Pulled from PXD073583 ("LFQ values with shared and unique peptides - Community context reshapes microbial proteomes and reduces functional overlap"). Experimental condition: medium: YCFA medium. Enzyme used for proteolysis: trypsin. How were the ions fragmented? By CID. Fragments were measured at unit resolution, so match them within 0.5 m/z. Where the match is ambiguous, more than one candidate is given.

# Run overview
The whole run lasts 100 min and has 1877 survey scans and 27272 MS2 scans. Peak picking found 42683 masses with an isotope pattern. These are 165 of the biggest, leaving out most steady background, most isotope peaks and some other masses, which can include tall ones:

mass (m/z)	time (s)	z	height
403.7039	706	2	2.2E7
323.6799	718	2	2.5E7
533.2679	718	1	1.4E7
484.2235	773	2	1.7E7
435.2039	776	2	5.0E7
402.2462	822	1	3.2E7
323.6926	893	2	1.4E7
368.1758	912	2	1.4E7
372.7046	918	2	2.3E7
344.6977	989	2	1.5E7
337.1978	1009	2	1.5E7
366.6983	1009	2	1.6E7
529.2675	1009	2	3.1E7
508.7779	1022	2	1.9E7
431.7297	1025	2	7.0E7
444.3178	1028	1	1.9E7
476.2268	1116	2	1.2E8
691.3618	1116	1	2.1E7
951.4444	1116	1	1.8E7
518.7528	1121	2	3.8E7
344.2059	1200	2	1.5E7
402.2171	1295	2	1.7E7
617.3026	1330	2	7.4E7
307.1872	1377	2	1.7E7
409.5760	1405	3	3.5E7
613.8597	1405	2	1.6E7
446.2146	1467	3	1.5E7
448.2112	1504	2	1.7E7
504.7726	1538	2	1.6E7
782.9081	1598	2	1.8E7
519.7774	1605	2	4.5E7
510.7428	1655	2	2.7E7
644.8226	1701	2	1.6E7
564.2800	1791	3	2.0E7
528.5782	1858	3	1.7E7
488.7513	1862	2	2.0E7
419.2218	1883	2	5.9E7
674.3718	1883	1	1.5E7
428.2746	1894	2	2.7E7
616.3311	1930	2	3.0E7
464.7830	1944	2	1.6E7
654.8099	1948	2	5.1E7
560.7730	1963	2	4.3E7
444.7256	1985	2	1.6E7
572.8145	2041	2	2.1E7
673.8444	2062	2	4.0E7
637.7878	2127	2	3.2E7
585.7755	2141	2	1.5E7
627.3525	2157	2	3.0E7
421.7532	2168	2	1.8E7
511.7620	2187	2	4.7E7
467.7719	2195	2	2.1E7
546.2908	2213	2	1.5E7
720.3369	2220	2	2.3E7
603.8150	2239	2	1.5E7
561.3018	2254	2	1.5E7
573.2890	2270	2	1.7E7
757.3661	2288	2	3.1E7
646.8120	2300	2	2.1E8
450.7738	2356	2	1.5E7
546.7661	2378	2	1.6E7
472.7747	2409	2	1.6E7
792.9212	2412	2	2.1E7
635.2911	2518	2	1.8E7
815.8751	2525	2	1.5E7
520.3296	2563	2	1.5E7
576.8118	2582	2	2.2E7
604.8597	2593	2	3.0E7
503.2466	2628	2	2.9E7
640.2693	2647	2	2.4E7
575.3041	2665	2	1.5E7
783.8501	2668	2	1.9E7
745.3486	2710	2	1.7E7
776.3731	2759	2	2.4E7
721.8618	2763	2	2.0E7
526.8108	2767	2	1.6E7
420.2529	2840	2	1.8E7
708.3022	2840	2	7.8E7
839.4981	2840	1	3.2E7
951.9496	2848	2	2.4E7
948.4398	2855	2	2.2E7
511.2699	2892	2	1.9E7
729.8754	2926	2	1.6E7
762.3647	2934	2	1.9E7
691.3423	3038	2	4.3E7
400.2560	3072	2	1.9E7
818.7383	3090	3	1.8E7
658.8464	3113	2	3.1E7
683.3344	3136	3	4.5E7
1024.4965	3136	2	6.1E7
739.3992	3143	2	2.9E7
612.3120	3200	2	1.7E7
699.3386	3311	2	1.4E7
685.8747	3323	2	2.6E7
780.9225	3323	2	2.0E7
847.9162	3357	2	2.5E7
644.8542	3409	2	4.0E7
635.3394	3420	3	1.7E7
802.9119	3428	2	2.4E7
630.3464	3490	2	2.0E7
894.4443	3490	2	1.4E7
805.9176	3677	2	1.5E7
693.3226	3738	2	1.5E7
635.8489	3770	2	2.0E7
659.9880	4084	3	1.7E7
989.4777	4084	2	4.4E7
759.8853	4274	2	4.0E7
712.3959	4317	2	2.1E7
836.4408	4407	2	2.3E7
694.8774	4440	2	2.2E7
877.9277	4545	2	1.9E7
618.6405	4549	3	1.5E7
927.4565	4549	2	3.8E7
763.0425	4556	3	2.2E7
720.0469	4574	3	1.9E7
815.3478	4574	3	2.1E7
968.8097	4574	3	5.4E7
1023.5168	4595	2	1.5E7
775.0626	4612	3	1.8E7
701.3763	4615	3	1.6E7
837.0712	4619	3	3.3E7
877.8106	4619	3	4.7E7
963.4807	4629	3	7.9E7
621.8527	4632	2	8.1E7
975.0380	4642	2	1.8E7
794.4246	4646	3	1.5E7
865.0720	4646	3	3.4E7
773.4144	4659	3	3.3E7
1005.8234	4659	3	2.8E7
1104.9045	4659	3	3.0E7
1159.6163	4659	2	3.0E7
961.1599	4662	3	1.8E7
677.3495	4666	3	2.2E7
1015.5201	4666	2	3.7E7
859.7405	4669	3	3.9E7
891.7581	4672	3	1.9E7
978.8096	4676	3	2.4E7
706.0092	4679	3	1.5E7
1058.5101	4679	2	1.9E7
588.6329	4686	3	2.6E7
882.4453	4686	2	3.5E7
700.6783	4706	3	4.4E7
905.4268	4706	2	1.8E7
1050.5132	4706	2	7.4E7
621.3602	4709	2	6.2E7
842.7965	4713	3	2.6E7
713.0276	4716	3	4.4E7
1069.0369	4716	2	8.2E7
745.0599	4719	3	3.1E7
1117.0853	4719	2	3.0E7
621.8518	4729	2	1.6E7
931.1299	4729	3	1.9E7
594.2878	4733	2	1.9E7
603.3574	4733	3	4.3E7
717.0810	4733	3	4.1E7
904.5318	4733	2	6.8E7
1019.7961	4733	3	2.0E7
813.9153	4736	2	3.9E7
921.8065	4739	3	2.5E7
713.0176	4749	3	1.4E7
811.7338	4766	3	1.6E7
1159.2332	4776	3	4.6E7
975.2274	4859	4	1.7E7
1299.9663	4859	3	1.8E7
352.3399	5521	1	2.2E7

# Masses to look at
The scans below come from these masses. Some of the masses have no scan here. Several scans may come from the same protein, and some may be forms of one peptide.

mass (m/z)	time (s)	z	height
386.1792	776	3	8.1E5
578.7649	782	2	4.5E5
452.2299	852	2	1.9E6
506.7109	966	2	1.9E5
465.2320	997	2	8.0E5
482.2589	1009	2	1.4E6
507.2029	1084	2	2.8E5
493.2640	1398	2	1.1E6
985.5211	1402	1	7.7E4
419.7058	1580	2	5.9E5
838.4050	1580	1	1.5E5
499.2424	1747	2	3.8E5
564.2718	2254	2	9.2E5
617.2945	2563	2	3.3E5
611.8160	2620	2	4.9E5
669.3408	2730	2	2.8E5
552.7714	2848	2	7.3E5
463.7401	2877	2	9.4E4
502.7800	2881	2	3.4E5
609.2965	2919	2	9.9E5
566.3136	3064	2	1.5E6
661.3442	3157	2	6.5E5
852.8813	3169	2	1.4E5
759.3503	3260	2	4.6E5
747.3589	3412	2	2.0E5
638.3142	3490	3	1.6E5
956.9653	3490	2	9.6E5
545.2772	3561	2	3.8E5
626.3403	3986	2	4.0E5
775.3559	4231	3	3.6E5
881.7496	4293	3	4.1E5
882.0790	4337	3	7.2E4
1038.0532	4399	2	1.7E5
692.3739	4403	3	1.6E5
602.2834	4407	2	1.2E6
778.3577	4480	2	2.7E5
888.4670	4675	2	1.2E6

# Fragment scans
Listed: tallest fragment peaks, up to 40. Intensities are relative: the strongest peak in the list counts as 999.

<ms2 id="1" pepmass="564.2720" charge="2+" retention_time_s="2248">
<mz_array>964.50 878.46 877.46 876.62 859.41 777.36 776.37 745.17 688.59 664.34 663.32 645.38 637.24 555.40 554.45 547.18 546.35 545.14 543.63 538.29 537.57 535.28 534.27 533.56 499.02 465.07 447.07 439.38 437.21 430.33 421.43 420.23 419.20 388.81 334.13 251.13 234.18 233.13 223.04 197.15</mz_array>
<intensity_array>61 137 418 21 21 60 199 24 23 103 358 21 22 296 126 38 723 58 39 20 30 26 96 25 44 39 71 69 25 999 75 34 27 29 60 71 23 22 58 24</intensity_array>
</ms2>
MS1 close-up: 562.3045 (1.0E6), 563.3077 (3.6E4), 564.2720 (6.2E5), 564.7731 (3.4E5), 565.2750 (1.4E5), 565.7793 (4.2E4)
Hits:
1. YSTIENWSK [99%]
From: Fe-S cluster assembly protein SufB (SAMN02745229_02505, A0A1M5ZP73, Butyrivibrio fibrisolvens)
Interpreted peaks:
a2 223.04
b2-H2O 233.13
y2 234.18
b2 251.13
b3-H2O 334.13
y6^2 388.81
y3 420.23
y7-H2O^2 430.33
a4 437.21
y7^2 439.38
y4 534.27
y4 iso1 535.28
parent-H2O^2 555.40
y5-H2O 645.38
y5 663.32
y5 iso1 664.34
y6 776.37
y6 iso1 777.36
y7-H2O 859.41
y7 877.46
y7 iso1 878.46

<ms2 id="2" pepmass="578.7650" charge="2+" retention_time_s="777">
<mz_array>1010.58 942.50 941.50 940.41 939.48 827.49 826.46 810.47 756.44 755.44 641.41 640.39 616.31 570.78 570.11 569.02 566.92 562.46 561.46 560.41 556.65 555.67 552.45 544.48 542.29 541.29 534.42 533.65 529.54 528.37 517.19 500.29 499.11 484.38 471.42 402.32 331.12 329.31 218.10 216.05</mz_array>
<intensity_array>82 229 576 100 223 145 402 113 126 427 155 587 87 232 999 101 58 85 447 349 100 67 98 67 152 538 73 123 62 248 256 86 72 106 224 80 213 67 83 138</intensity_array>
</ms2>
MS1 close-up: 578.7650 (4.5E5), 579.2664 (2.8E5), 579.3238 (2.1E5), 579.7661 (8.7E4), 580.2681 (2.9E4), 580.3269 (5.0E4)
Hits:
1. TNDADVGHEAK [99%]
From: Fe-S cluster assembly protein SufB (SAMN02745229_02505, A0A1M5ZP73, Butyrivibrio fibrisolvens)
Interpreted peaks:
b2 216.05
y2 218.10
y3-H2O 329.31
b3 331.12
b4 402.32
y9^2 471.42
y4 484.38
b5-H2O 499.11
b5-NH3 500.29
b5 517.19
y10^2 528.37
y5 541.29
y5 iso1 542.29
parent-H2O^2 570.11
b6 616.31
y6 640.39
y6 iso1 641.41
y7 755.44
y7 iso1 756.44
b8 810.47
y8 826.46
y8 iso1 827.49
b9 939.48
b9 iso1 940.41
y9 941.50
y9 iso1 942.50
b10 1010.58

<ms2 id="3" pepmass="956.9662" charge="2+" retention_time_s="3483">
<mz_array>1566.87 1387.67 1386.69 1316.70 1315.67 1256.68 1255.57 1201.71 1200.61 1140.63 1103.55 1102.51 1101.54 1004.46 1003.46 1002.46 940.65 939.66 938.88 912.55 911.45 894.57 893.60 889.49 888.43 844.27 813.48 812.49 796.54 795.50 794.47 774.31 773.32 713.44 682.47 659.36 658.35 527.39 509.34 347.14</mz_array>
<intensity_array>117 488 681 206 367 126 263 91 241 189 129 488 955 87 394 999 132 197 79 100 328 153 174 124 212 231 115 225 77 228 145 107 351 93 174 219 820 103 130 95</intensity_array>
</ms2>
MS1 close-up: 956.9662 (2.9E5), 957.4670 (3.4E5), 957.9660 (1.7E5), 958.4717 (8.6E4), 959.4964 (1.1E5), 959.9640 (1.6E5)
Hits:
1. LINSVADVVNDDPDVDGR [99%]
From: Alpha-1,4 glucan phosphorylase (SAMN02745229_03087, A0A1M6B4F3, Butyrivibrio fibrisolvens)
Interpreted peaks:
y3 347.14
b5-H2O 509.34
b5 527.39
y6 658.35
y6 iso1 659.36
b7 713.44
y7 773.32
y7 iso1 774.31
b8-H2O 794.47
b8-NH3 795.50
b8-NH3 iso1 796.54
b8 812.49
b8 iso1 813.48
y16^2 844.27
y8 888.43
y8 iso1 889.49
b9-H2O 893.60
b9 911.45
b9 iso1 912.55
y9 1002.46
y9 iso1 1003.46
y10 1101.54
y10 iso1 1102.51
b11 1140.63
y11 1200.61
y11 iso1 1201.71
b12 1255.57
b12 iso1 1256.68
y12 1315.67
y12 iso1 1316.70
y13 1386.69
y13 iso1 1387.67
b15 1566.87

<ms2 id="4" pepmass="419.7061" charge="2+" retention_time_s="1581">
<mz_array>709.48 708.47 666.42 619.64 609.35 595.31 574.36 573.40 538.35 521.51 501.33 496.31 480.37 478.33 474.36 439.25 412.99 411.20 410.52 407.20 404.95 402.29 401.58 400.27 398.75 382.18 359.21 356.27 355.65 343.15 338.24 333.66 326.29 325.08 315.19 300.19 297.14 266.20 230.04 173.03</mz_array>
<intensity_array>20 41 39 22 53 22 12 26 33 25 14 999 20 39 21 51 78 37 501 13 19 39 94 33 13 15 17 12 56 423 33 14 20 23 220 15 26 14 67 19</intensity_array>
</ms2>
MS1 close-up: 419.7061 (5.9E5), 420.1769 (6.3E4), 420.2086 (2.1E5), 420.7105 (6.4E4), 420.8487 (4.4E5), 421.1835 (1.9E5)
Hits:
1. DGGIGTYR [99%]
From: Fe-S cluster assembly protein SufB (SAMN02745229_02505, A0A1M5ZP73, Butyrivibrio fibrisolvens)
Interpreted peaks:
b3 230.04
a4 315.19
y2 338.24
b4 343.15
b5 400.27
parent-H2O^2 410.52
y3 439.25
y4-H2O 478.33
y4 496.31
y5 609.35
y6 666.42

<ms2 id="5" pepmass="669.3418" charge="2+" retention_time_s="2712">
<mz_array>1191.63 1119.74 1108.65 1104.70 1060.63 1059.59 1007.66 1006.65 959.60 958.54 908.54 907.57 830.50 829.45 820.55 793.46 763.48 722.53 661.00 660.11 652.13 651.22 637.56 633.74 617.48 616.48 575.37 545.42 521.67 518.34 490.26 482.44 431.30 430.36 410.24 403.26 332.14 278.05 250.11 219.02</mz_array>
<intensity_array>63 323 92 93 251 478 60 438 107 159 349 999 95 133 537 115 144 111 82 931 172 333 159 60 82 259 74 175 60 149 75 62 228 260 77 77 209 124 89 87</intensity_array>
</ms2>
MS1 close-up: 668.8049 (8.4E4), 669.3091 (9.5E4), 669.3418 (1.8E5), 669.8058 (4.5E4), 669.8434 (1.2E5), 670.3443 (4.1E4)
Hits:
1. AM[Oxidation]IVSGFADPVSK [99%]
From: Fe-S cluster assembly protein SufB (SAMN02745229_02505, A0A1M5ZP73, Butyrivibrio fibrisolvens)
Interpreted peaks:
b3 332.14
a4 403.26
y4 430.36
b4 431.30
a5 490.26
b5 518.34
y5 545.42
b6 575.37
y6 616.48
y6 iso1 617.48
y12^2 633.74
parent-H2O^2 660.11
b7 722.53
y7 763.48
b8 793.46
y8 820.55
y9 907.57
y10 1006.65
y10 iso1 1007.66
b11 1104.70
y11 1119.74
b12 1191.63

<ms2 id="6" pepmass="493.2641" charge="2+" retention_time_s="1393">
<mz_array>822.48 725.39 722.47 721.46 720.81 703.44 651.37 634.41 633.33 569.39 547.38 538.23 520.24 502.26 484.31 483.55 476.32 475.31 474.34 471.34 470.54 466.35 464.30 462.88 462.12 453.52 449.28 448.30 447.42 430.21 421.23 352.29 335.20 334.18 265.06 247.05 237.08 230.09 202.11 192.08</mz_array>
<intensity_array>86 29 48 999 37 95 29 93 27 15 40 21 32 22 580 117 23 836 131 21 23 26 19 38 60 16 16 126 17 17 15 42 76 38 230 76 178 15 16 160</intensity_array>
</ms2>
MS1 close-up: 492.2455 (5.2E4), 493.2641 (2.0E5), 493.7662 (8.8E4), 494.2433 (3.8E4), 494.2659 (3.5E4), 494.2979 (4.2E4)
Hits:
1. YTSSVISTK [99%]
From: Fe-S cluster assembly protein SufB (SAMN02745229_02505, A0A1M5ZP73, Butyrivibrio fibrisolvens)
Interpreted peaks:
a2 237.08
b2-H2O 247.05
b2 265.06
b3-H2O 334.18
y3 335.20
b4-H2O 421.23
y4 448.30
y4 iso1 449.28
parent-H2O^2 484.31
b5-H2O 520.24
b5 538.23
y5 547.38
b6-H2O 633.33
y6 634.41
b6 651.37
y7-H2O 703.44
y7 721.46
y7 iso1 722.47
y8 822.48

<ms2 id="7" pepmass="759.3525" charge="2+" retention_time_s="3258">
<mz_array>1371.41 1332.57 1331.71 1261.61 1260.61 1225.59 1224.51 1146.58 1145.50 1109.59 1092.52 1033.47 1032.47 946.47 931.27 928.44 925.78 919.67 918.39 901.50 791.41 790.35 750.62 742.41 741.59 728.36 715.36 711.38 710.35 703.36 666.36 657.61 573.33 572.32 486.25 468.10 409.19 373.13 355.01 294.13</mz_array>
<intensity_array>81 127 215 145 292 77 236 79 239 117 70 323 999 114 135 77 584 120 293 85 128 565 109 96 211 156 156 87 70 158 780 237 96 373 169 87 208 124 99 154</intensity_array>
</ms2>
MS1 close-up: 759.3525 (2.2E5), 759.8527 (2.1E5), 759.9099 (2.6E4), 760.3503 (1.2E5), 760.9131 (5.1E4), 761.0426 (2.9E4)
Hits:
1. SVADINQSMYDFK [99%]
From: Fe-S cluster assembly protein SufB (SAMN02745229_02505, A0A1M5ZP73, Butyrivibrio fibrisolvens)
Interpreted peaks:
y2 294.13
b4 373.13
y3 409.19
b5-H2O 468.10
b5 486.25
y4 572.32
y4 iso1 573.33
y11^2 666.36
y5 703.36
b7-H2O 710.35
b7-NH3 711.38
b7 728.36
parent-H2O^2 750.62
y6 790.35
y6 iso1 791.41
y7 918.39
b9-H2O 928.44
b9 946.47
y8 1032.47
y8 iso1 1033.47
b10-NH3 1092.52
b10 1109.59
y9 1145.50
y9 iso1 1146.58
b11 1224.51
b11 iso1 1225.59
y10 1260.61
y10 iso1 1261.61
y11 1331.71
y11 iso1 1332.57

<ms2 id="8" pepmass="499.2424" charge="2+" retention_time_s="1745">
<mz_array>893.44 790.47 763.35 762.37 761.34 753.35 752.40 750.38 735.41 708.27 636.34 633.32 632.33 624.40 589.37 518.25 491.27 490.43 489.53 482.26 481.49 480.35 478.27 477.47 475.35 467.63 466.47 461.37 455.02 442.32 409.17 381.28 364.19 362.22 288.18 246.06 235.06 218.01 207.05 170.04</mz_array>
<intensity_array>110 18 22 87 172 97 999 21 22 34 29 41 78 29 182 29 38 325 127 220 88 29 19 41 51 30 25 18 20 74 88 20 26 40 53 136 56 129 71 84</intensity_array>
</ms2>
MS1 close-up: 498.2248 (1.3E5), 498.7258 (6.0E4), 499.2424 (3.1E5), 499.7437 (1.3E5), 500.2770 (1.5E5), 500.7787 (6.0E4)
Hits:
1. NMYNLNTK [99%]
From: Fe-S cluster assembly protein SufB (SAMN02745229_02505, A0A1M5ZP73, Butyrivibrio fibrisolvens)
Interpreted peaks:
a2 218.01
b2 246.06
y3 362.22
b3 409.17
y7^2 442.32
y4 475.35
parent-H2O^2 490.43
y5 589.37
b5 636.34
y6-NH3 735.41
b6 750.38
y6 752.40
y6 iso1 753.35

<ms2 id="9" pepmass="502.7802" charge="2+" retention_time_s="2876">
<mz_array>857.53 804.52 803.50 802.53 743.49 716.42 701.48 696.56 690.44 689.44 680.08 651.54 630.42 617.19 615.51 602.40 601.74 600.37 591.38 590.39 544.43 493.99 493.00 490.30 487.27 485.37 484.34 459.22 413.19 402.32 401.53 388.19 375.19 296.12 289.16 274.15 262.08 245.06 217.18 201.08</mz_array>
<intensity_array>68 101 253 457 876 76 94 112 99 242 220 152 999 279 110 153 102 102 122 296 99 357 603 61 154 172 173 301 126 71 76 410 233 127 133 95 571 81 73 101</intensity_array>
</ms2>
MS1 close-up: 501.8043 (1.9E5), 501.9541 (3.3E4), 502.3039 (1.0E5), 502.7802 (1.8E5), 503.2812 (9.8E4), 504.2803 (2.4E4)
Hits:
1. FNIEIVNR [85%]
From: Alpha-1,4 glucan phosphorylase (SAMN02745229_03087, A0A1M6B4F3, Butyrivibrio fibrisolvens)
Interpreted peaks:
b2-NH3 245.06
b2 262.08
y2 289.16
b3 375.19
y3 388.19
b4-NH3 487.27
b5-NH3 600.37
b5 617.19
y5 630.42
b6 716.42
y6 743.49
y7 857.53

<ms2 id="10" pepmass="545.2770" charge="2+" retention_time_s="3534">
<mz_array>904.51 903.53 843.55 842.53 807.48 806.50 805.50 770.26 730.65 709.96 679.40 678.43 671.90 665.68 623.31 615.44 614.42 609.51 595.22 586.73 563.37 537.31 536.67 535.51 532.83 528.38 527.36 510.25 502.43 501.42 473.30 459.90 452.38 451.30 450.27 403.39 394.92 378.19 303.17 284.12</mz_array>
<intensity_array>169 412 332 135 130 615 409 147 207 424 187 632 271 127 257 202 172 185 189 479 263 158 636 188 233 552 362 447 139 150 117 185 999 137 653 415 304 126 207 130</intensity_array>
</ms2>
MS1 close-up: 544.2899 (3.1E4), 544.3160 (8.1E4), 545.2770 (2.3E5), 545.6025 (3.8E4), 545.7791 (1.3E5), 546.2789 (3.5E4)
Hits:
1. WPQDLFQR [95%]
From: Alpha-1,4 glucan phosphorylase (SAMN02745229_03087, A0A1M6B4F3, Butyrivibrio fibrisolvens)
Interpreted peaks:
b2 284.12
y2 303.17
y3 450.27
y3 iso1 451.30
y7^2 452.38
b4-NH3 510.25
b4 527.36
parent-H2O^2 536.67
y4 563.37
b5-NH3 623.31
y5 678.43
y5 iso1 679.40
y6 806.50
y6 iso1 807.48
y7 903.53
y7 iso1 904.51

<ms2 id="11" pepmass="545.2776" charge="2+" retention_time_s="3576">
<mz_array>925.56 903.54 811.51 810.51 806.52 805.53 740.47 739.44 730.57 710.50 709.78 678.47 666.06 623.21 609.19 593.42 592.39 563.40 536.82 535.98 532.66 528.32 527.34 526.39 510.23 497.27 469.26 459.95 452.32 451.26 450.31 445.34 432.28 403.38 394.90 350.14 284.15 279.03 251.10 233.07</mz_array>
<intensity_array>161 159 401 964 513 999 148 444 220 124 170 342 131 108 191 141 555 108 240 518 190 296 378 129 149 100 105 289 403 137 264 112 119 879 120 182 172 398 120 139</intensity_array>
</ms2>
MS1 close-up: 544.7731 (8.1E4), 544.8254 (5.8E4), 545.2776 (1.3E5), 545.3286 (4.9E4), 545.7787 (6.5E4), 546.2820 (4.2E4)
Same precursor as scan 10. Shared peaks include scan 10's b2, b4, y3, y4, y5, y6, y7 and y7^2.
Hits:
1. WPQDLFQR [90%]
From: Alpha-1,4 glucan phosphorylase (SAMN02745229_03087, A0A1M6B4F3, Butyrivibrio fibrisolvens)
Interpreted peaks:
b2 284.15
y3-H2O 432.28
y3 450.31
y7^2 452.32
b4-NH3 510.23
b4 527.34
y4 563.40
y5 678.47
y6 806.52
y7 903.54

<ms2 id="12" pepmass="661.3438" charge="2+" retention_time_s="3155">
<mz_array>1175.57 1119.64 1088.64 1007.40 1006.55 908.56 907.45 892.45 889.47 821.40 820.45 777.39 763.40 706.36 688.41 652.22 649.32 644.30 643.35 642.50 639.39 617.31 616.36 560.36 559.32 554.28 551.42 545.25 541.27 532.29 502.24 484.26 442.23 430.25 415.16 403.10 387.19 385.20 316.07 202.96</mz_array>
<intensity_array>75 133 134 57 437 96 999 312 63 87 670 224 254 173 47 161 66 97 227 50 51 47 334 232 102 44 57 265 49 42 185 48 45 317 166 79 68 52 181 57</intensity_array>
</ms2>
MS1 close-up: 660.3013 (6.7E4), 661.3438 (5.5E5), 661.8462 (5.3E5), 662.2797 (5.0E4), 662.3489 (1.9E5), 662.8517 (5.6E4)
Against scan 5, this peptide measures about 16.00 Da lighter. Recurring here: that scan's y4, y5, y6, y7, y8, y9, y10 and y11. Moved by the same mass: scan 5's b3 to 316.07, b4 to 415.16, b5 to 502.24, b6 to 559.32, b7 to 706.36.
Hits:
1. AMIVSGFADPVSK [99%]
From: Fe-S cluster assembly protein SufB (SAMN02745229_02505, A0A1M5ZP73, Butyrivibrio fibrisolvens)
Interpreted peaks:
b2 202.96
b3 316.07
a4 387.19
b4 415.16
y4 430.25
b5-H2O 484.26
b5 502.24
b6-H2O 541.27
y5 545.25
y11-H2O^2 551.42
b6 559.32
y11^2 560.36
y6 616.36
y6 iso1 617.31
parent-H2O^2 652.22
b7-H2O 688.41
b7 706.36
y7 763.40
b8 777.39
y8 820.45
y8 iso1 821.40
y9-H2O 889.47
b9 892.45
y9 907.45
y9 iso1 908.56
y10 1006.55
y10 iso1 1007.40
b11 1088.64
y11 1119.64
b12 1175.57

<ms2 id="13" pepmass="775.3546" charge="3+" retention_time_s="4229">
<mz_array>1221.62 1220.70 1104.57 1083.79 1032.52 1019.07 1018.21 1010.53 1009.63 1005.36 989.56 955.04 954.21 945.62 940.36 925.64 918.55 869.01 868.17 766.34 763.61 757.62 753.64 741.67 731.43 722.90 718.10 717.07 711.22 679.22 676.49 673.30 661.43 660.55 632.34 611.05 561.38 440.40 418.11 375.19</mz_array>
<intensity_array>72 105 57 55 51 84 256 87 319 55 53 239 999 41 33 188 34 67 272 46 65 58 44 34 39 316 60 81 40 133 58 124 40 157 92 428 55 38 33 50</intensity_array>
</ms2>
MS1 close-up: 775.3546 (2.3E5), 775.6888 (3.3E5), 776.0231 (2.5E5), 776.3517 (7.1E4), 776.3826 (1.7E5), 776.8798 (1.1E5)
Hits:
1. TGMQGDWNDVPEDIKNTFEK [99%]
From: Fe-S cluster assembly protein SufB (SAMN02745229_02505, A0A1M5ZP73, Butyrivibrio fibrisolvens)
Interpreted peaks:
b4 418.11
y7^2 440.40
y10^2 611.05
y11^2 660.55
y17-H2O^3 673.30
y17^3 679.22
y18-H2O^3 or y18-NH3^3 717.07
y18^3 722.90
y14^2 868.17
y15^2 925.64
y16^2 954.21
b9 1005.36
y17^2 1018.21
y18^2 1083.79
b10 1104.57
y10 1220.70
y10 iso1 1221.62

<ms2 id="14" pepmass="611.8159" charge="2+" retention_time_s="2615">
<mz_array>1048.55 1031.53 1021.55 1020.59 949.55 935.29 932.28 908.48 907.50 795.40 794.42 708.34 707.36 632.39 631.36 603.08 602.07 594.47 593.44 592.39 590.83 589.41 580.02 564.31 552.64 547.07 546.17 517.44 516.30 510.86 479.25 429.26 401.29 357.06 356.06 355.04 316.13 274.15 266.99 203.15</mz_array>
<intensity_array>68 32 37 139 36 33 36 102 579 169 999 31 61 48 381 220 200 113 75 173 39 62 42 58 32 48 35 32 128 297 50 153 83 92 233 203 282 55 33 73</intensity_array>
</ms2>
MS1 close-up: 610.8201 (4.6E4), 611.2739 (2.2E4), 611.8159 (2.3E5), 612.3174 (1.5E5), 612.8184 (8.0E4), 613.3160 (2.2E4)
Hits:
1. MAILYDNQVR [99%]
From: Alpha-1,4 glucan phosphorylase (SAMN02745229_03087, A0A1M6B4F3, Butyrivibrio fibrisolvens)
Interpreted peaks:
b2 203.15
y2 274.15
b3 316.13
a4 401.29
b4 429.26
y8^2 510.86
y4 516.30
y4 iso1 517.44
a5 564.31
b5 592.39
b5 iso1 593.44
parent-H2O^2 603.08
y5 631.36
y5 iso1 632.39
b6 707.36
b6 iso1 708.34
y6 794.42
y6 iso1 795.40
y7 907.50
y7 iso1 908.48
b8 949.55
y8 1020.59
y8 iso1 1021.55
b9-NH3 1031.53
b9 1048.55

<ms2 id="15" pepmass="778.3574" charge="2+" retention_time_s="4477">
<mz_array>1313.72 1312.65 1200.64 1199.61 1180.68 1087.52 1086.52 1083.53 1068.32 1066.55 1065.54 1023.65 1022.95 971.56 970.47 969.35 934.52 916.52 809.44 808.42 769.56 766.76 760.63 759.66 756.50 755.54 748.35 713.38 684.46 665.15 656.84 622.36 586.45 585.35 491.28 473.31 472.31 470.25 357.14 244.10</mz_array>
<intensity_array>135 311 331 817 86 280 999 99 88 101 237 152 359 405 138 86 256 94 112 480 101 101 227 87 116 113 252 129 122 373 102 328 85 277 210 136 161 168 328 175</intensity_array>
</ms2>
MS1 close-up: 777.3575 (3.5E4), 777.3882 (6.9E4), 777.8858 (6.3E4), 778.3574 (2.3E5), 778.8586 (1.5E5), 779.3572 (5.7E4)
Hits:
1. DQIIDYWMDTQK [99%]
From: Alpha-1,4 glucan phosphorylase (SAMN02745229_03087, A0A1M6B4F3, Butyrivibrio fibrisolvens)
Interpreted peaks:
b2 244.10
b3 357.14
b4 470.25
y4 491.28
b5 585.35
b5 iso1 586.45
y5 622.36
y10^2 656.84
b6 748.35
parent-H2O^2 769.56
y6 808.42
y6 iso1 809.44
b7-H2O 916.52
b7 934.52
y7 971.56
b8 1065.54
b8 iso1 1066.55
y8 1086.52
y8 iso1 1087.52
b9 1180.68
y9 1199.61
y9 iso1 1200.64
y10 1312.65
y10 iso1 1313.72

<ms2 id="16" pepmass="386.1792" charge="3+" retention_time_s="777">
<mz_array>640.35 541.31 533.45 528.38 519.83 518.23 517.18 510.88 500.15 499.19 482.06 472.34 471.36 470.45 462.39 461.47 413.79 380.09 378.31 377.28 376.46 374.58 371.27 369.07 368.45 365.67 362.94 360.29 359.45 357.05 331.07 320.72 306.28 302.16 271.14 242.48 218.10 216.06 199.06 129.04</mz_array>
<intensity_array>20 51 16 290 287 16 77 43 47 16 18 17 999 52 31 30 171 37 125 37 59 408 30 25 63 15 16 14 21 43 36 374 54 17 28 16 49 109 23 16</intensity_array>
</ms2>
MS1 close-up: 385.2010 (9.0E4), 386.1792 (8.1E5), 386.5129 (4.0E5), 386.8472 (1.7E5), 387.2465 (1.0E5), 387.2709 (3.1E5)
The same neutral mass as scan 2, at another charge and at about the same time. Shared peaks include that scan's b2, b3, b5, y2, y5, y6, y9^2 and y10^2.
Hits:
1. TNDADVGHEAK [99%]
From: Fe-S cluster assembly protein SufB (SAMN02745229_02505, A0A1M5ZP73, Butyrivibrio fibrisolvens)
Interpreted peaks:
b2-NH3 199.06
b2 216.06
y2 218.10
y5^2 271.14
y6^2 320.72
b3 331.07
y7^2 378.31
y8^2 413.79
y9^2 471.36
b5-NH3 500.15
b5 517.18
b5 iso1 518.23
y10^2 528.38
y5 541.31
y6 640.35

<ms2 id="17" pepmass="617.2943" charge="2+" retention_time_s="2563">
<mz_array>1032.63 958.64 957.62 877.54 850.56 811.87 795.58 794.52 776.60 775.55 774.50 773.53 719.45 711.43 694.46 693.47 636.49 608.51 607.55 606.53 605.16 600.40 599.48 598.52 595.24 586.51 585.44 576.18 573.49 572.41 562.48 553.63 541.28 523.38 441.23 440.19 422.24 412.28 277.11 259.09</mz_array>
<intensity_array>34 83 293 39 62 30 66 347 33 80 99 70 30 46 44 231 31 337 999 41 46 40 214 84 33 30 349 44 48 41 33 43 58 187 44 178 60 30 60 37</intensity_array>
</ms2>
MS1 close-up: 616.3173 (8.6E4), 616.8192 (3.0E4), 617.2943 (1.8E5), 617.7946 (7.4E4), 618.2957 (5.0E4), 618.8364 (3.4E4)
Hits:
1. M[Oxidation]EYTGITFAGK [99%]
From: Fe-S cluster assembly protein SufB (SAMN02745229_02505, A0A1M5ZP73, Butyrivibrio fibrisolvens)
Interpreted peaks:
b2-H2O 259.09
b2 277.11
a3 412.28
b3 440.19
b3 iso1 441.23
y5 523.38
b4 541.28
y6 636.49
y7 693.47
y7 iso1 694.46
b6 711.43
y8 794.52
y8 iso1 795.58
y9 957.62
y9 iso1 958.64

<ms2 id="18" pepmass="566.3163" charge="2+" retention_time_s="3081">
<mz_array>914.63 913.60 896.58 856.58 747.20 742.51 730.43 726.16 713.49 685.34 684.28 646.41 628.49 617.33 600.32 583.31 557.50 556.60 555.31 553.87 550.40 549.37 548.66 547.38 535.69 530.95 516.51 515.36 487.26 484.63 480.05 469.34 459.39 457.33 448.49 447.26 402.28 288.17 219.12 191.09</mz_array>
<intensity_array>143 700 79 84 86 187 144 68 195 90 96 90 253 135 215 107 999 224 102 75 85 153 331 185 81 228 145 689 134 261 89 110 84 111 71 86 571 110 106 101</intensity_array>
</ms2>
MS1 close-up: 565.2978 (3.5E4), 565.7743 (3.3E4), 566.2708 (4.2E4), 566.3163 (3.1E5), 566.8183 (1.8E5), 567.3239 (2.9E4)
Hits:
1. AFGNNLINLR [99%]
From: Alpha-1,4 glucan phosphorylase (SAMN02745229_03087, A0A1M6B4F3, Butyrivibrio fibrisolvens)
Interpreted peaks:
a2 191.09
b2 219.12
y2 288.17
y3 402.28
y8^2 457.33
b5-NH3 487.26
y4 515.36
y4 iso1 516.51
y9^2 530.95
parent-H2O^2 557.50
b6-NH3 600.32
b6 617.33
y5 628.49
b7-NH3 713.49
b7 730.43
y6 742.51
y7 856.58
y8-NH3 896.58
y8 913.60
y8 iso1 914.63

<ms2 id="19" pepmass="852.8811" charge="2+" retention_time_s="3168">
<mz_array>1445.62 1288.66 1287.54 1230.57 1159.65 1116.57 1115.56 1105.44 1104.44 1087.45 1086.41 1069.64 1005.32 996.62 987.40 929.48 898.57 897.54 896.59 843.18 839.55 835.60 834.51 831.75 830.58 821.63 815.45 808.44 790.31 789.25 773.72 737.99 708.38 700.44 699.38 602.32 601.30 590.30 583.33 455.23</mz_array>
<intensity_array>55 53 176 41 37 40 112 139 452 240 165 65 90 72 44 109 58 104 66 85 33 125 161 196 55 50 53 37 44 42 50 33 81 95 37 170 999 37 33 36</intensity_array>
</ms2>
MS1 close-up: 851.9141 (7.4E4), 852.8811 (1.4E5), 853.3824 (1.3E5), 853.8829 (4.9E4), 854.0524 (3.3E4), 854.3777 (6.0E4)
Relative to scan 13, this peptide measures about 619.29 Da lighter. Recurring here: scan 13's b9 and b10. Shifted by that mass, divided by the ion's charge: scan 13's y10 to 601.30 (y5 here), y17^2 to 708.38 (y12^2 here).
Hits:
1. TGMQGDWNDVPEDIK [99%]
From: Fe-S cluster assembly protein SufB (SAMN02745229_02505, A0A1M5ZP73, Butyrivibrio fibrisolvens)
Interpreted peaks:
y5-H2O 583.33
b6 590.30
y5 601.30
y5 iso1 602.32
y12-H2O^2 699.38
y6 700.44
y12^2 708.38
y7 815.45
y8 929.48
b9-H2O 987.40
b9 1005.32
b10-H2O 1086.41
b10-NH3 1087.45
b10 1104.44
b10 iso1 1105.44
y9 1115.56
y9 iso1 1116.57
y10 1230.57
y11 1287.54
y11 iso1 1288.66
b13 1445.62

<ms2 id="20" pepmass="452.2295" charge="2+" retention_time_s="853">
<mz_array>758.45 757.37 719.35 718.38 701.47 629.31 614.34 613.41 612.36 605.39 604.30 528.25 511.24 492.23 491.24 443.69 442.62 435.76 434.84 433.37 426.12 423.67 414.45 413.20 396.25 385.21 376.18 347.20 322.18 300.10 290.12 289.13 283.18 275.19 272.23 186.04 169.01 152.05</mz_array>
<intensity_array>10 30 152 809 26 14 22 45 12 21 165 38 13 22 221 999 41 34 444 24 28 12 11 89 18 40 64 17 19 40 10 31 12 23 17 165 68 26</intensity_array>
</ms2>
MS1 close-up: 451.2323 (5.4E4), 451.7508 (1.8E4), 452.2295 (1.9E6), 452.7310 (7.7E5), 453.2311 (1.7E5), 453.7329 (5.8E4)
Hits:
1. GQNLDTGAK [99%]
From: Fe-S cluster assembly protein SufB (SAMN02745229_02505, A0A1M5ZP73, Butyrivibrio fibrisolvens)
Interpreted peaks:
b2-NH3 169.01
b2 186.04
y3 275.19
b3 300.10
y4 376.18
a4 385.21
b4 413.20
parent-H2O^2 443.69
y5 491.24
y5 iso1 492.23
b5 528.25
y6 604.30
y6 iso1 605.39
b6 629.31
y7 718.38
y7 iso1 719.35
b8 757.37
b8 iso1 758.45

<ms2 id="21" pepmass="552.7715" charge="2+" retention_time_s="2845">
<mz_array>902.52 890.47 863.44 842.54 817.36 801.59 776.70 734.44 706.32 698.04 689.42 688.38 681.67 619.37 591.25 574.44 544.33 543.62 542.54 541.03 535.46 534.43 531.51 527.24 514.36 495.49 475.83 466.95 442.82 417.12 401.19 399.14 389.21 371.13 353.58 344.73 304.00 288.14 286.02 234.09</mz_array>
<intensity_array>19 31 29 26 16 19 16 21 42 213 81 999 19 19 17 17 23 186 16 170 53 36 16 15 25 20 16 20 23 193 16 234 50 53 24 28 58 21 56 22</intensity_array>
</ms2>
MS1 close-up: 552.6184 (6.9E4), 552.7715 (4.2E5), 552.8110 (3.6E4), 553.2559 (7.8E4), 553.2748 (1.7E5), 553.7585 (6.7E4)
Hits:
1. SDTIPGMDIR [99%]
From: Fe-S cluster assembly protein SufB (SAMN02745229_02505, A0A1M5ZP73, Butyrivibrio fibrisolvens)
Interpreted peaks:
b3-H2O 286.02
y2 288.14
b3 304.00
y6^2 344.73
a4 389.21
b4-H2O 399.14
b4 417.12
b5 514.36
y4 534.43
parent-H2O^2 543.62
y6 688.38
y6 iso1 689.42

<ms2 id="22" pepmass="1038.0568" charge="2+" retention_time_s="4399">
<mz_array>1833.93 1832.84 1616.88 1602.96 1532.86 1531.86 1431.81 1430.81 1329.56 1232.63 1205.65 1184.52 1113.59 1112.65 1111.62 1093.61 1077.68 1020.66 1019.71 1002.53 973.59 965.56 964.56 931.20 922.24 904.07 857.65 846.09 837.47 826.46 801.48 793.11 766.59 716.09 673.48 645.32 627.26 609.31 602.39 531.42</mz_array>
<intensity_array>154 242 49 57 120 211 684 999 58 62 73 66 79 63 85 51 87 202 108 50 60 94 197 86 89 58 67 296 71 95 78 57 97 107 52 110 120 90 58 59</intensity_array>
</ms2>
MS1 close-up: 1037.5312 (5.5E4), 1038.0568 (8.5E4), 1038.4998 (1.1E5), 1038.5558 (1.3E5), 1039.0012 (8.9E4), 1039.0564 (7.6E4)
Hits:
1. TLEEATPQQIYQAASLAIK [99%]
From: Alpha-1,4 glucan phosphorylase (SAMN02745229_03087, A0A1M6B4F3, Butyrivibrio fibrisolvens)
Interpreted peaks:
y5 531.42
y6 602.39
b6-H2O 627.26
b6 645.32
y7 673.48
y13^2 716.09
y14^2 766.59
y15-H2O^2 793.11
y8 801.48
y16-H2O^2 857.65
y17-H2O^2 922.24
y17^2 931.20
y9 964.56
y9 iso1 965.56
y10 1077.68
b10-H2O 1093.61
b10 1111.62
b10 iso1 1112.65
y11 1205.65
y13 1430.81
y13 iso1 1431.81
y14 1531.86
y14 iso1 1532.86
y15 1602.96

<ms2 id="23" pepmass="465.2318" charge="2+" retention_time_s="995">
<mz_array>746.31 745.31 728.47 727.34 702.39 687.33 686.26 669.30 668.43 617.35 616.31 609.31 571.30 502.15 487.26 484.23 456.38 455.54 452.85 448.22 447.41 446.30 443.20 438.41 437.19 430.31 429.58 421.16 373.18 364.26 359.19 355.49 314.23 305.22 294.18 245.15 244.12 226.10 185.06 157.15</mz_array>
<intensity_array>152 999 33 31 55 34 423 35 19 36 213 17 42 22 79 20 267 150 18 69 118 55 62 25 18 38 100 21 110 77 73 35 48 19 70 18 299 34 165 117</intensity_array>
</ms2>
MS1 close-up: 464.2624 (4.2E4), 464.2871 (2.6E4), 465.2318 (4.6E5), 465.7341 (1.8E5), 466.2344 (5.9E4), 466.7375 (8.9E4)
Hits:
1. ALEEQDPK [99%]
From: Alpha-1,4 glucan phosphorylase (SAMN02745229_03087, A0A1M6B4F3, Butyrivibrio fibrisolvens)
Interpreted peaks:
a2 157.15
b2 185.06
y2-H2O 226.10
y2 244.12
b3 314.23
y3 359.19
y6^2 373.18
y7^2 429.58
b4 443.20
parent-H2O^2 456.38
y4 487.26
b5 571.30
y5 616.31
y5 iso1 617.35
b6-NH3 669.30
b6 686.26
b6 iso1 687.33
y6-H2O 727.34
y6 745.31
y6 iso1 746.31

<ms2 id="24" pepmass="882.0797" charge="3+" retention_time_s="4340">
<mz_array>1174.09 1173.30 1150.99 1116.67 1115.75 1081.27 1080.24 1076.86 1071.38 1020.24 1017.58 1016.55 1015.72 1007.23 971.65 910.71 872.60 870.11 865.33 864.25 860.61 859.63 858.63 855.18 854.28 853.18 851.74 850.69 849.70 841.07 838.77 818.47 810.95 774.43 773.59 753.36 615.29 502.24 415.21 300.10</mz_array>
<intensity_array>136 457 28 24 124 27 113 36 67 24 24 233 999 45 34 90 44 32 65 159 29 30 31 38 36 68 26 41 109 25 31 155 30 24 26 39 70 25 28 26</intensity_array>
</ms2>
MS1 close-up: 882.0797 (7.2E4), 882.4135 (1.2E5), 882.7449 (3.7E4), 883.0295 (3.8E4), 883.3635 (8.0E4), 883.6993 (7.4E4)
Hits:
1. IWDAEPINNFQLDSFDKGDYQ[Deamidated]K [55%]
2. IWDAEPINN[Deamidated]FQLDSFDKGDYQK [10%]
3. IWDAEPIN[Deamidated]NFQLDSFDKGDYQK [10%]
The doubt is over which residue is modified.
From: Alpha-1,4 glucan phosphorylase (SAMN02745229_03087, A0A1M6B4F3, Butyrivibrio fibrisolvens), if the peptide is right
Interpreted peaks (best match):
b2 300.10
b3 415.21
b5 615.29
y15^2 910.71
y17^2 1015.72
y18^2 1080.24
y19^2 1115.75
y20^2 1173.30

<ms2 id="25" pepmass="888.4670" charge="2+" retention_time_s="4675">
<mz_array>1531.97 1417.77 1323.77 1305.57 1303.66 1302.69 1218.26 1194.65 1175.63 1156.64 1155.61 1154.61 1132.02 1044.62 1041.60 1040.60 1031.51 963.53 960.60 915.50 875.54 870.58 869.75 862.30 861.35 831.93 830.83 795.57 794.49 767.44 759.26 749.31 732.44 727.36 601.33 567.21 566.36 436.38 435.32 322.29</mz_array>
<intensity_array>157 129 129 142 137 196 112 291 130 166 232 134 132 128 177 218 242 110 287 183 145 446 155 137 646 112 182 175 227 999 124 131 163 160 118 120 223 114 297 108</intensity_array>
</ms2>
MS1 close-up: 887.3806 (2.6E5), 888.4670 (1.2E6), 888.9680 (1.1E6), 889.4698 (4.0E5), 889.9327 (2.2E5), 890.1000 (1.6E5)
Hits:
1. ELPLEYAVEMNNLIK [99%]
From: Fe-S cluster assembly protein SufB (SAMN02745229_02505, A0A1M5ZP73, Butyrivibrio fibrisolvens)
Interpreted peaks:
b3-H2O 322.29
b4-H2O 435.32
b4-H2O iso1 436.38
y5 601.33
b6-H2O 727.36
y6 732.44
y13^2 767.44
y7 861.35
y7 iso1 862.30
b8 915.50
y8 960.60
y9 1031.51
b9 1044.62
b10 1175.63
y10 1194.65
y11 1323.77

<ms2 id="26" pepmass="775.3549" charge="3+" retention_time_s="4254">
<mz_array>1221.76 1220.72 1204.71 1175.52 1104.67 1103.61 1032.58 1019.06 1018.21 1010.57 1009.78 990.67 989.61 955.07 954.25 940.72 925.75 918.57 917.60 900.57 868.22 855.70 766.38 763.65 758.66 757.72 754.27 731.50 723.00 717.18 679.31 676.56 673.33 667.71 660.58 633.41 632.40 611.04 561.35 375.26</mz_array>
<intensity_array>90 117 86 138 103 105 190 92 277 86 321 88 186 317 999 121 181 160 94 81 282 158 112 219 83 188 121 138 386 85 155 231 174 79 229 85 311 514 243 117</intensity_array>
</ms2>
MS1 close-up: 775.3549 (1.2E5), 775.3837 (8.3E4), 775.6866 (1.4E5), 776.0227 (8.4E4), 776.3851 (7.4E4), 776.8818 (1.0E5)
Same precursor as scan 13 and at about the same time. Shared peaks include that scan's y10, y10^2, y11^2, y14^2, y15^2, y16^2, y17^2 and y17^3.
Hits:
1. TGMQGDWNDVPEDIKNTFEK [90%]
From: Fe-S cluster assembly protein SufB (SAMN02745229_02505, A0A1M5ZP73, Butyrivibrio fibrisolvens)
Interpreted peaks:
y10^2 611.04
y11^2 660.58
y17^3 679.31
y18^3 or b13^2 723.00
y6 766.38
y14^2 868.22
y15^2 925.75
y16^2 954.25
y17^2 1018.21
y10 1220.72
y10 iso1 1221.76

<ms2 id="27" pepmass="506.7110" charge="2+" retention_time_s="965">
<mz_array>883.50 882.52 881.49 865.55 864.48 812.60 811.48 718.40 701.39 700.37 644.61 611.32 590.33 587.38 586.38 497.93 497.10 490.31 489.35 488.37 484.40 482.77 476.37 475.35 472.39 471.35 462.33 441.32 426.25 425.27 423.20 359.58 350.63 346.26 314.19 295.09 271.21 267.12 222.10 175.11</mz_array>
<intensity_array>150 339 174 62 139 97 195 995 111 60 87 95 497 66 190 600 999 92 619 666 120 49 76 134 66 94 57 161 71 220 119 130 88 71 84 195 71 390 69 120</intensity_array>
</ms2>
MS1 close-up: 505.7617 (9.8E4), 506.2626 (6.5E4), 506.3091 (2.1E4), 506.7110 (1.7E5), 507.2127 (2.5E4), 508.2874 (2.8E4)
Hits:
1. MYQDENGR [99%]
From: Alpha-1,4 glucan phosphorylase (SAMN02745229_03087, A0A1M6B4F3, Butyrivibrio fibrisolvens)
Interpreted peaks:
y1 175.11
a2 267.12
b2 295.09
y3 346.26
b3 423.20
y7^2 441.32
y4 475.35
y5 590.33
y6-H2O 700.37
y6-NH3 701.39
y6 718.40
y7-NH3 864.48
y7-NH3 iso1 865.55
y7 881.49

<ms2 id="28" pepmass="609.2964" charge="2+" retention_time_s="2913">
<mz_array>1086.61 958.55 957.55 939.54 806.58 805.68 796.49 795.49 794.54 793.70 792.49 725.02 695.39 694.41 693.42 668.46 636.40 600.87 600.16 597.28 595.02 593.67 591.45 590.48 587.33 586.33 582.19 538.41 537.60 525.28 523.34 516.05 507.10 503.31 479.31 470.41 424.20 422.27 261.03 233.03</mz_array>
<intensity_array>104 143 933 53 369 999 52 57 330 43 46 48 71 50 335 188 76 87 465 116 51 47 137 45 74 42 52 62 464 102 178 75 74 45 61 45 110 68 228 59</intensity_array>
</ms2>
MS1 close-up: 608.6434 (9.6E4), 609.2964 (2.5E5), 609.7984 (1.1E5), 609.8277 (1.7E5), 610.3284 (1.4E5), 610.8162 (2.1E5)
Relative to scan 17, this peptide measures about 16.00 Da lighter. Shared peaks include scan 17's y5, y6, y7, y8 and y9. Moved by the same mass: that scan's b2 to 261.03, b3 to 424.20, b4 to 525.28, b6 to 695.39.
Hits:
1. MEYTGITFAGK [99%]
From: Fe-S cluster assembly protein SufB (SAMN02745229_02505, A0A1M5ZP73, Butyrivibrio fibrisolvens)
Interpreted peaks:
a2 233.03
b2 261.03
y4 422.27
b3 424.20
y9-H2O^2 470.41
y9^2 479.31
b4-H2O 507.10
y5 523.34
b4 525.28
b5 582.19
parent-H2O^2 600.16
y6 636.40
y7 693.42
y7 iso1 694.41
b6 695.39
y8 794.54
y8 iso1 795.49
y9-H2O 939.54
y9 957.55
y9 iso1 958.55
y10 1086.61

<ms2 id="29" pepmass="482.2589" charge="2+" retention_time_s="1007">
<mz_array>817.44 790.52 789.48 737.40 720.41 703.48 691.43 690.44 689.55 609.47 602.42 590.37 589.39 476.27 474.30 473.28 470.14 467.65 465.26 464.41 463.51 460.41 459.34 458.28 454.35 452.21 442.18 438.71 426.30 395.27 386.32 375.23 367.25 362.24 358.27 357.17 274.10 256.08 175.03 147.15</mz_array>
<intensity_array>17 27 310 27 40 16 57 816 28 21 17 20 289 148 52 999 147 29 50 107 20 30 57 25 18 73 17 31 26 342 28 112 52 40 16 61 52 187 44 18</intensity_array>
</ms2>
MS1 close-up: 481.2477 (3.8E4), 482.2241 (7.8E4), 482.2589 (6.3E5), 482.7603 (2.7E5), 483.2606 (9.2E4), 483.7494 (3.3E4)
Hits:
1. SSVTINSGAK [99%]
From: Fe-S cluster assembly protein SufB (SAMN02745229_02505, A0A1M5ZP73, Butyrivibrio fibrisolvens)
Interpreted peaks:
b2 175.03
b3-H2O 256.08
b3 274.10
b4-H2O 357.17
b4-H2O iso1 358.27
y4 362.24
b4 375.23
y8^2 395.27
y9^2 438.71
y5-H2O 458.28
y5-NH3 459.34
parent-H2O^2 473.28
y5 476.27
y6 589.39
y6 iso1 590.37
b6 602.42
y7 690.44
y7 iso1 691.43
y8 789.48
y8 iso1 790.52
b9 817.44

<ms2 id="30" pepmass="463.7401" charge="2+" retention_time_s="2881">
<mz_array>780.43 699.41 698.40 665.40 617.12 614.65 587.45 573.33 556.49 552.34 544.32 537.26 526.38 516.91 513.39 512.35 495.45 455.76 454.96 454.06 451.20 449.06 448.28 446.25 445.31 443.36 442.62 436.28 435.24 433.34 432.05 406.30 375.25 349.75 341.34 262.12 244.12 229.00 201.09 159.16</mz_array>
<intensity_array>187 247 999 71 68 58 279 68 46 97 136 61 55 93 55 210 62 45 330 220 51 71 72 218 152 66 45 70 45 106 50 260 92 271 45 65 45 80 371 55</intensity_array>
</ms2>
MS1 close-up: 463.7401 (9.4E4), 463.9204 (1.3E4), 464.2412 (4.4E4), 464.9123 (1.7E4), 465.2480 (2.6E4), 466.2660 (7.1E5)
Hits:
1. DIWHLDK [90%]
From: Alpha-1,4 glucan phosphorylase (SAMN02745229_03087, A0A1M6B4F3, Butyrivibrio fibrisolvens)
Interpreted peaks:
imm. W 159.16
a2 201.09
y2-H2O 244.12
y2 262.12
y5^2 349.75
y3 375.25
y6^2 406.30
parent-H2O^2 454.96
y4 512.35
y4 iso1 513.39
b4 552.34
b5 665.40
y5 698.40
y5 iso1 699.41
b6 780.43

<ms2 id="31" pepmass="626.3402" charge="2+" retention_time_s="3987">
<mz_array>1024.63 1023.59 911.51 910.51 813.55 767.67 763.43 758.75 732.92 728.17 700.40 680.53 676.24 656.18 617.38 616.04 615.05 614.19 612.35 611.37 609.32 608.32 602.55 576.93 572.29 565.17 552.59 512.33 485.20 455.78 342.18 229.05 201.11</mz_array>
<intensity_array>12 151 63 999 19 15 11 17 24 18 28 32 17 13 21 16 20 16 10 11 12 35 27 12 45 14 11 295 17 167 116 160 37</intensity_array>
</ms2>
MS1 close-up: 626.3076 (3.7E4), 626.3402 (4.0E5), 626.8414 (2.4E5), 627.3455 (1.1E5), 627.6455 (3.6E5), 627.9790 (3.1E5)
Hits:
1. VEIPLQSYFR [99%]
From: Fe-S cluster assembly protein SufB (SAMN02745229_02505, A0A1M5ZP73, Butyrivibrio fibrisolvens)
Interpreted peaks:
a2 201.11
b2 229.05
b3 342.18
y7^2 455.78
y8^2 512.33
y4 572.29
parent-H2O^2 617.38
b6 680.53
y5 700.40
y7 910.51
y7 iso1 911.51
y8 1023.59
y8 iso1 1024.63

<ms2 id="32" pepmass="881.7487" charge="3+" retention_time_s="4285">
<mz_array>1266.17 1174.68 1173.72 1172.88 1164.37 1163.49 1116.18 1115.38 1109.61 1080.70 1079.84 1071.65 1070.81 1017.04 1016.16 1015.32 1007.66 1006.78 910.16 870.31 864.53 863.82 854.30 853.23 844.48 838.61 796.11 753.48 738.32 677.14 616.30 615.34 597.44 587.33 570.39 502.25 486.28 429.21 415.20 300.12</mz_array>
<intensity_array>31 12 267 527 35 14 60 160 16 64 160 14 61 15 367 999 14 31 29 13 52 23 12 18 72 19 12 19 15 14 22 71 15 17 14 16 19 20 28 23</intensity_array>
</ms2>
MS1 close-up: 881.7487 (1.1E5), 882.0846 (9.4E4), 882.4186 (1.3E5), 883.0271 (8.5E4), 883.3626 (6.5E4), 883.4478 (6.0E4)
Hits:
1. IWDAEPINNFQLDSFDKGDYQK [90%]
From: Alpha-1,4 glucan phosphorylase (SAMN02745229_03087, A0A1M6B4F3, Butyrivibrio fibrisolvens)
Interpreted peaks:
b2 300.12
b3 415.20
b5 615.34
b5 iso1 616.30
y15^2 910.16
y17^2 1015.32
y18^2 1079.84
y19^2 1115.38
y20^2 1172.88

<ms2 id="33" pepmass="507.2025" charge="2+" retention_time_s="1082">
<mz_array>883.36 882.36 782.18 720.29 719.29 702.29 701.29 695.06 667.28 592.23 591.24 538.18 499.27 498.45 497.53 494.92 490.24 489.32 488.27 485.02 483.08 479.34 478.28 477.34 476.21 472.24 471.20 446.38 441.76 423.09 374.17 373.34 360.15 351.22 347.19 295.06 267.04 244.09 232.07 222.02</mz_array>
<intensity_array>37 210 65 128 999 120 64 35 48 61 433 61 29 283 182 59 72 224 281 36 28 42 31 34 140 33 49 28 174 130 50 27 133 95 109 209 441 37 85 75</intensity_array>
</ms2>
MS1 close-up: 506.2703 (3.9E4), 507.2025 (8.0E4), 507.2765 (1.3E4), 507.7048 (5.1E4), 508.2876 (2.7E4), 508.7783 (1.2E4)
Compared with scan 27, the neutral mass is about 0.98 Da heavier. Recurring here: scan 27's b2, b3 and y7^2.
Hits:
1. MYQDEN[Deamidated]GR [99%]
From: Alpha-1,4 glucan phosphorylase (SAMN02745229_03087, A0A1M6B4F3, Butyrivibrio fibrisolvens)
Interpreted peaks:
y2 232.07
a2 267.04
b2 295.06
y3 347.19
y6-H2O^2 351.22
y6^2 360.15
b3 423.09
y7^2 441.76
y4 476.21
y4 iso1 477.34
parent-H2O^2 498.45
b4 538.18
y5 591.24
y5 iso1 592.23
b5 667.28
y6-H2O 701.29
y6-NH3 702.29
y6 719.29
y6 iso1 720.29
b6 782.18
y7 882.36
y7 iso1 883.36

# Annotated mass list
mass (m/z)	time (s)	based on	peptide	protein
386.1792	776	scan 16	TNDADVGHEAK	Fe-S cluster assembly protein SufB (A0A1M5ZP73)
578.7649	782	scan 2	TNDADVGHEAK	Fe-S cluster assembly protein SufB (A0A1M5ZP73)
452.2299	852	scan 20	GQNLDTGAK	Fe-S cluster assembly protein SufB (A0A1M5ZP73)
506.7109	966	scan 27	MYQDENGR	Alpha-1,4 glucan phosphorylase (A0A1M6B4F3)
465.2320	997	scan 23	ALEEQDPK	Alpha-1,4 glucan phosphorylase (A0A1M6B4F3)
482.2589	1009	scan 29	SSVTINSGAK	Fe-S cluster assembly protein SufB (A0A1M5ZP73)
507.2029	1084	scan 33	MYQDEN[Deamidated]GR	Alpha-1,4 glucan phosphorylase (A0A1M6B4F3)
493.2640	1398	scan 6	YTSSVISTK	Fe-S cluster assembly protein SufB (A0A1M5ZP73)
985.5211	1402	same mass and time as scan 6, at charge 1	YTSSVISTK	Fe-S cluster assembly protein SufB (A0A1M5ZP73)
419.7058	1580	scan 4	DGGIGTYR	Fe-S cluster assembly protein SufB (A0A1M5ZP73)
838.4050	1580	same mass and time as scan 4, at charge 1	DGGIGTYR	Fe-S cluster assembly protein SufB (A0A1M5ZP73)
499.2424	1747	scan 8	NMYNLNTK	Fe-S cluster assembly protein SufB (A0A1M5ZP73)
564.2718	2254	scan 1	YSTIENWSK	Fe-S cluster assembly protein SufB (A0A1M5ZP73)
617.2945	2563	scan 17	M[Oxidation]EYTGITFAGK	Fe-S cluster assembly protein SufB (A0A1M5ZP73)
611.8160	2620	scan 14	MAILYDNQVR	Alpha-1,4 glucan phosphorylase (A0A1M6B4F3)
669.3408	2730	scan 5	AM[Oxidation]IVSGFADPVSK	Fe-S cluster assembly protein SufB (A0A1M5ZP73)
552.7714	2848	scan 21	SDTIPGMDIR	Fe-S cluster assembly protein SufB (A0A1M5ZP73)
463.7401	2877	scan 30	DIWHLDK	Alpha-1,4 glucan phosphorylase (A0A1M6B4F3)
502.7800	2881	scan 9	FNIEIVNR	Alpha-1,4 glucan phosphorylase (A0A1M6B4F3)
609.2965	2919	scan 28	MEYTGITFAGK	Fe-S cluster assembly protein SufB (A0A1M5ZP73)
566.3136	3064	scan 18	AFGNNLINLR	Alpha-1,4 glucan phosphorylase (A0A1M6B4F3)
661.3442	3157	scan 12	AMIVSGFADPVSK	Fe-S cluster assembly protein SufB (A0A1M5ZP73)
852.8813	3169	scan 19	TGMQGDWNDVPEDIK	Fe-S cluster assembly protein SufB (A0A1M5ZP73)
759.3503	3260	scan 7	SVADINQSMYDFK	Fe-S cluster assembly protein SufB (A0A1M5ZP73)
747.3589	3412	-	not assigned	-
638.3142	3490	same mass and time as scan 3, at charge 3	LINSVADVVNDDPDVDGR	Alpha-1,4 glucan phosphorylase (A0A1M6B4F3)
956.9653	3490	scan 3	LINSVADVVNDDPDVDGR	Alpha-1,4 glucan phosphorylase (A0A1M6B4F3)
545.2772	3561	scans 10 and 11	WPQDLFQR	Alpha-1,4 glucan phosphorylase (A0A1M6B4F3)
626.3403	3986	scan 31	VEIPLQSYFR	Fe-S cluster assembly protein SufB (A0A1M5ZP73)
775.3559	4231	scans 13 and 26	TGMQGDWNDVPEDIKNTFEK	Fe-S cluster assembly protein SufB (A0A1M5ZP73)
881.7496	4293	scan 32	IWDAEPINNFQLDSFDKGDYQK	Alpha-1,4 glucan phosphorylase (A0A1M6B4F3)
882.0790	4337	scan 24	IWDAEPINNFQLDSFDKGDYQ[Deamidated]K (uncertain)	Alpha-1,4 glucan phosphorylase (A0A1M6B4F3), if the peptide is right
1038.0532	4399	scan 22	TLEEATPQQIYQAASLAIK	Alpha-1,4 glucan phosphorylase (A0A1M6B4F3)
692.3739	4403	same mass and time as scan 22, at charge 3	TLEEATPQQIYQAASLAIK	Alpha-1,4 glucan phosphorylase (A0A1M6B4F3)
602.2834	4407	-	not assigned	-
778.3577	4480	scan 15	DQIIDYWMDTQK	Alpha-1,4 glucan phosphorylase (A0A1M6B4F3)
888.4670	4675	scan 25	ELPLEYAVEMNNLIK	Fe-S cluster assembly protein SufB (A0A1M5ZP73)

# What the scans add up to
- Scans 1, 2, 4, 5, 6, 7, 8, 12, 13, 16, 17, 19, 20, 21, 25, 26, 28, 29 and 31: 15 peptides of Fe-S cluster assembly protein SufB (SAMN02745229_02505, A0A1M5ZP73, Butyrivibrio fibrisolvens). These scans cover residues 8-20, 92-111, 201-210, 265-281, 318-337, 344-352, 357-374, 393-413 and 437-464 of its 471 residues.
- Scans 3, 9, 10, 11, 14, 15, 18, 22, 23, 27, 30, 32 and 33: 11 peptides of Alpha-1,4 glucan phosphorylase (SAMN02745229_03087, A0A1M6B4F3, Butyrivibrio fibrisolvens). These scans cover residues 30-68, 82-91, 196-203, 236-257, 372-379, 395-402, 418-427, 609-626 and 816-822 of its 825 residues. Scan 24 may belong here too.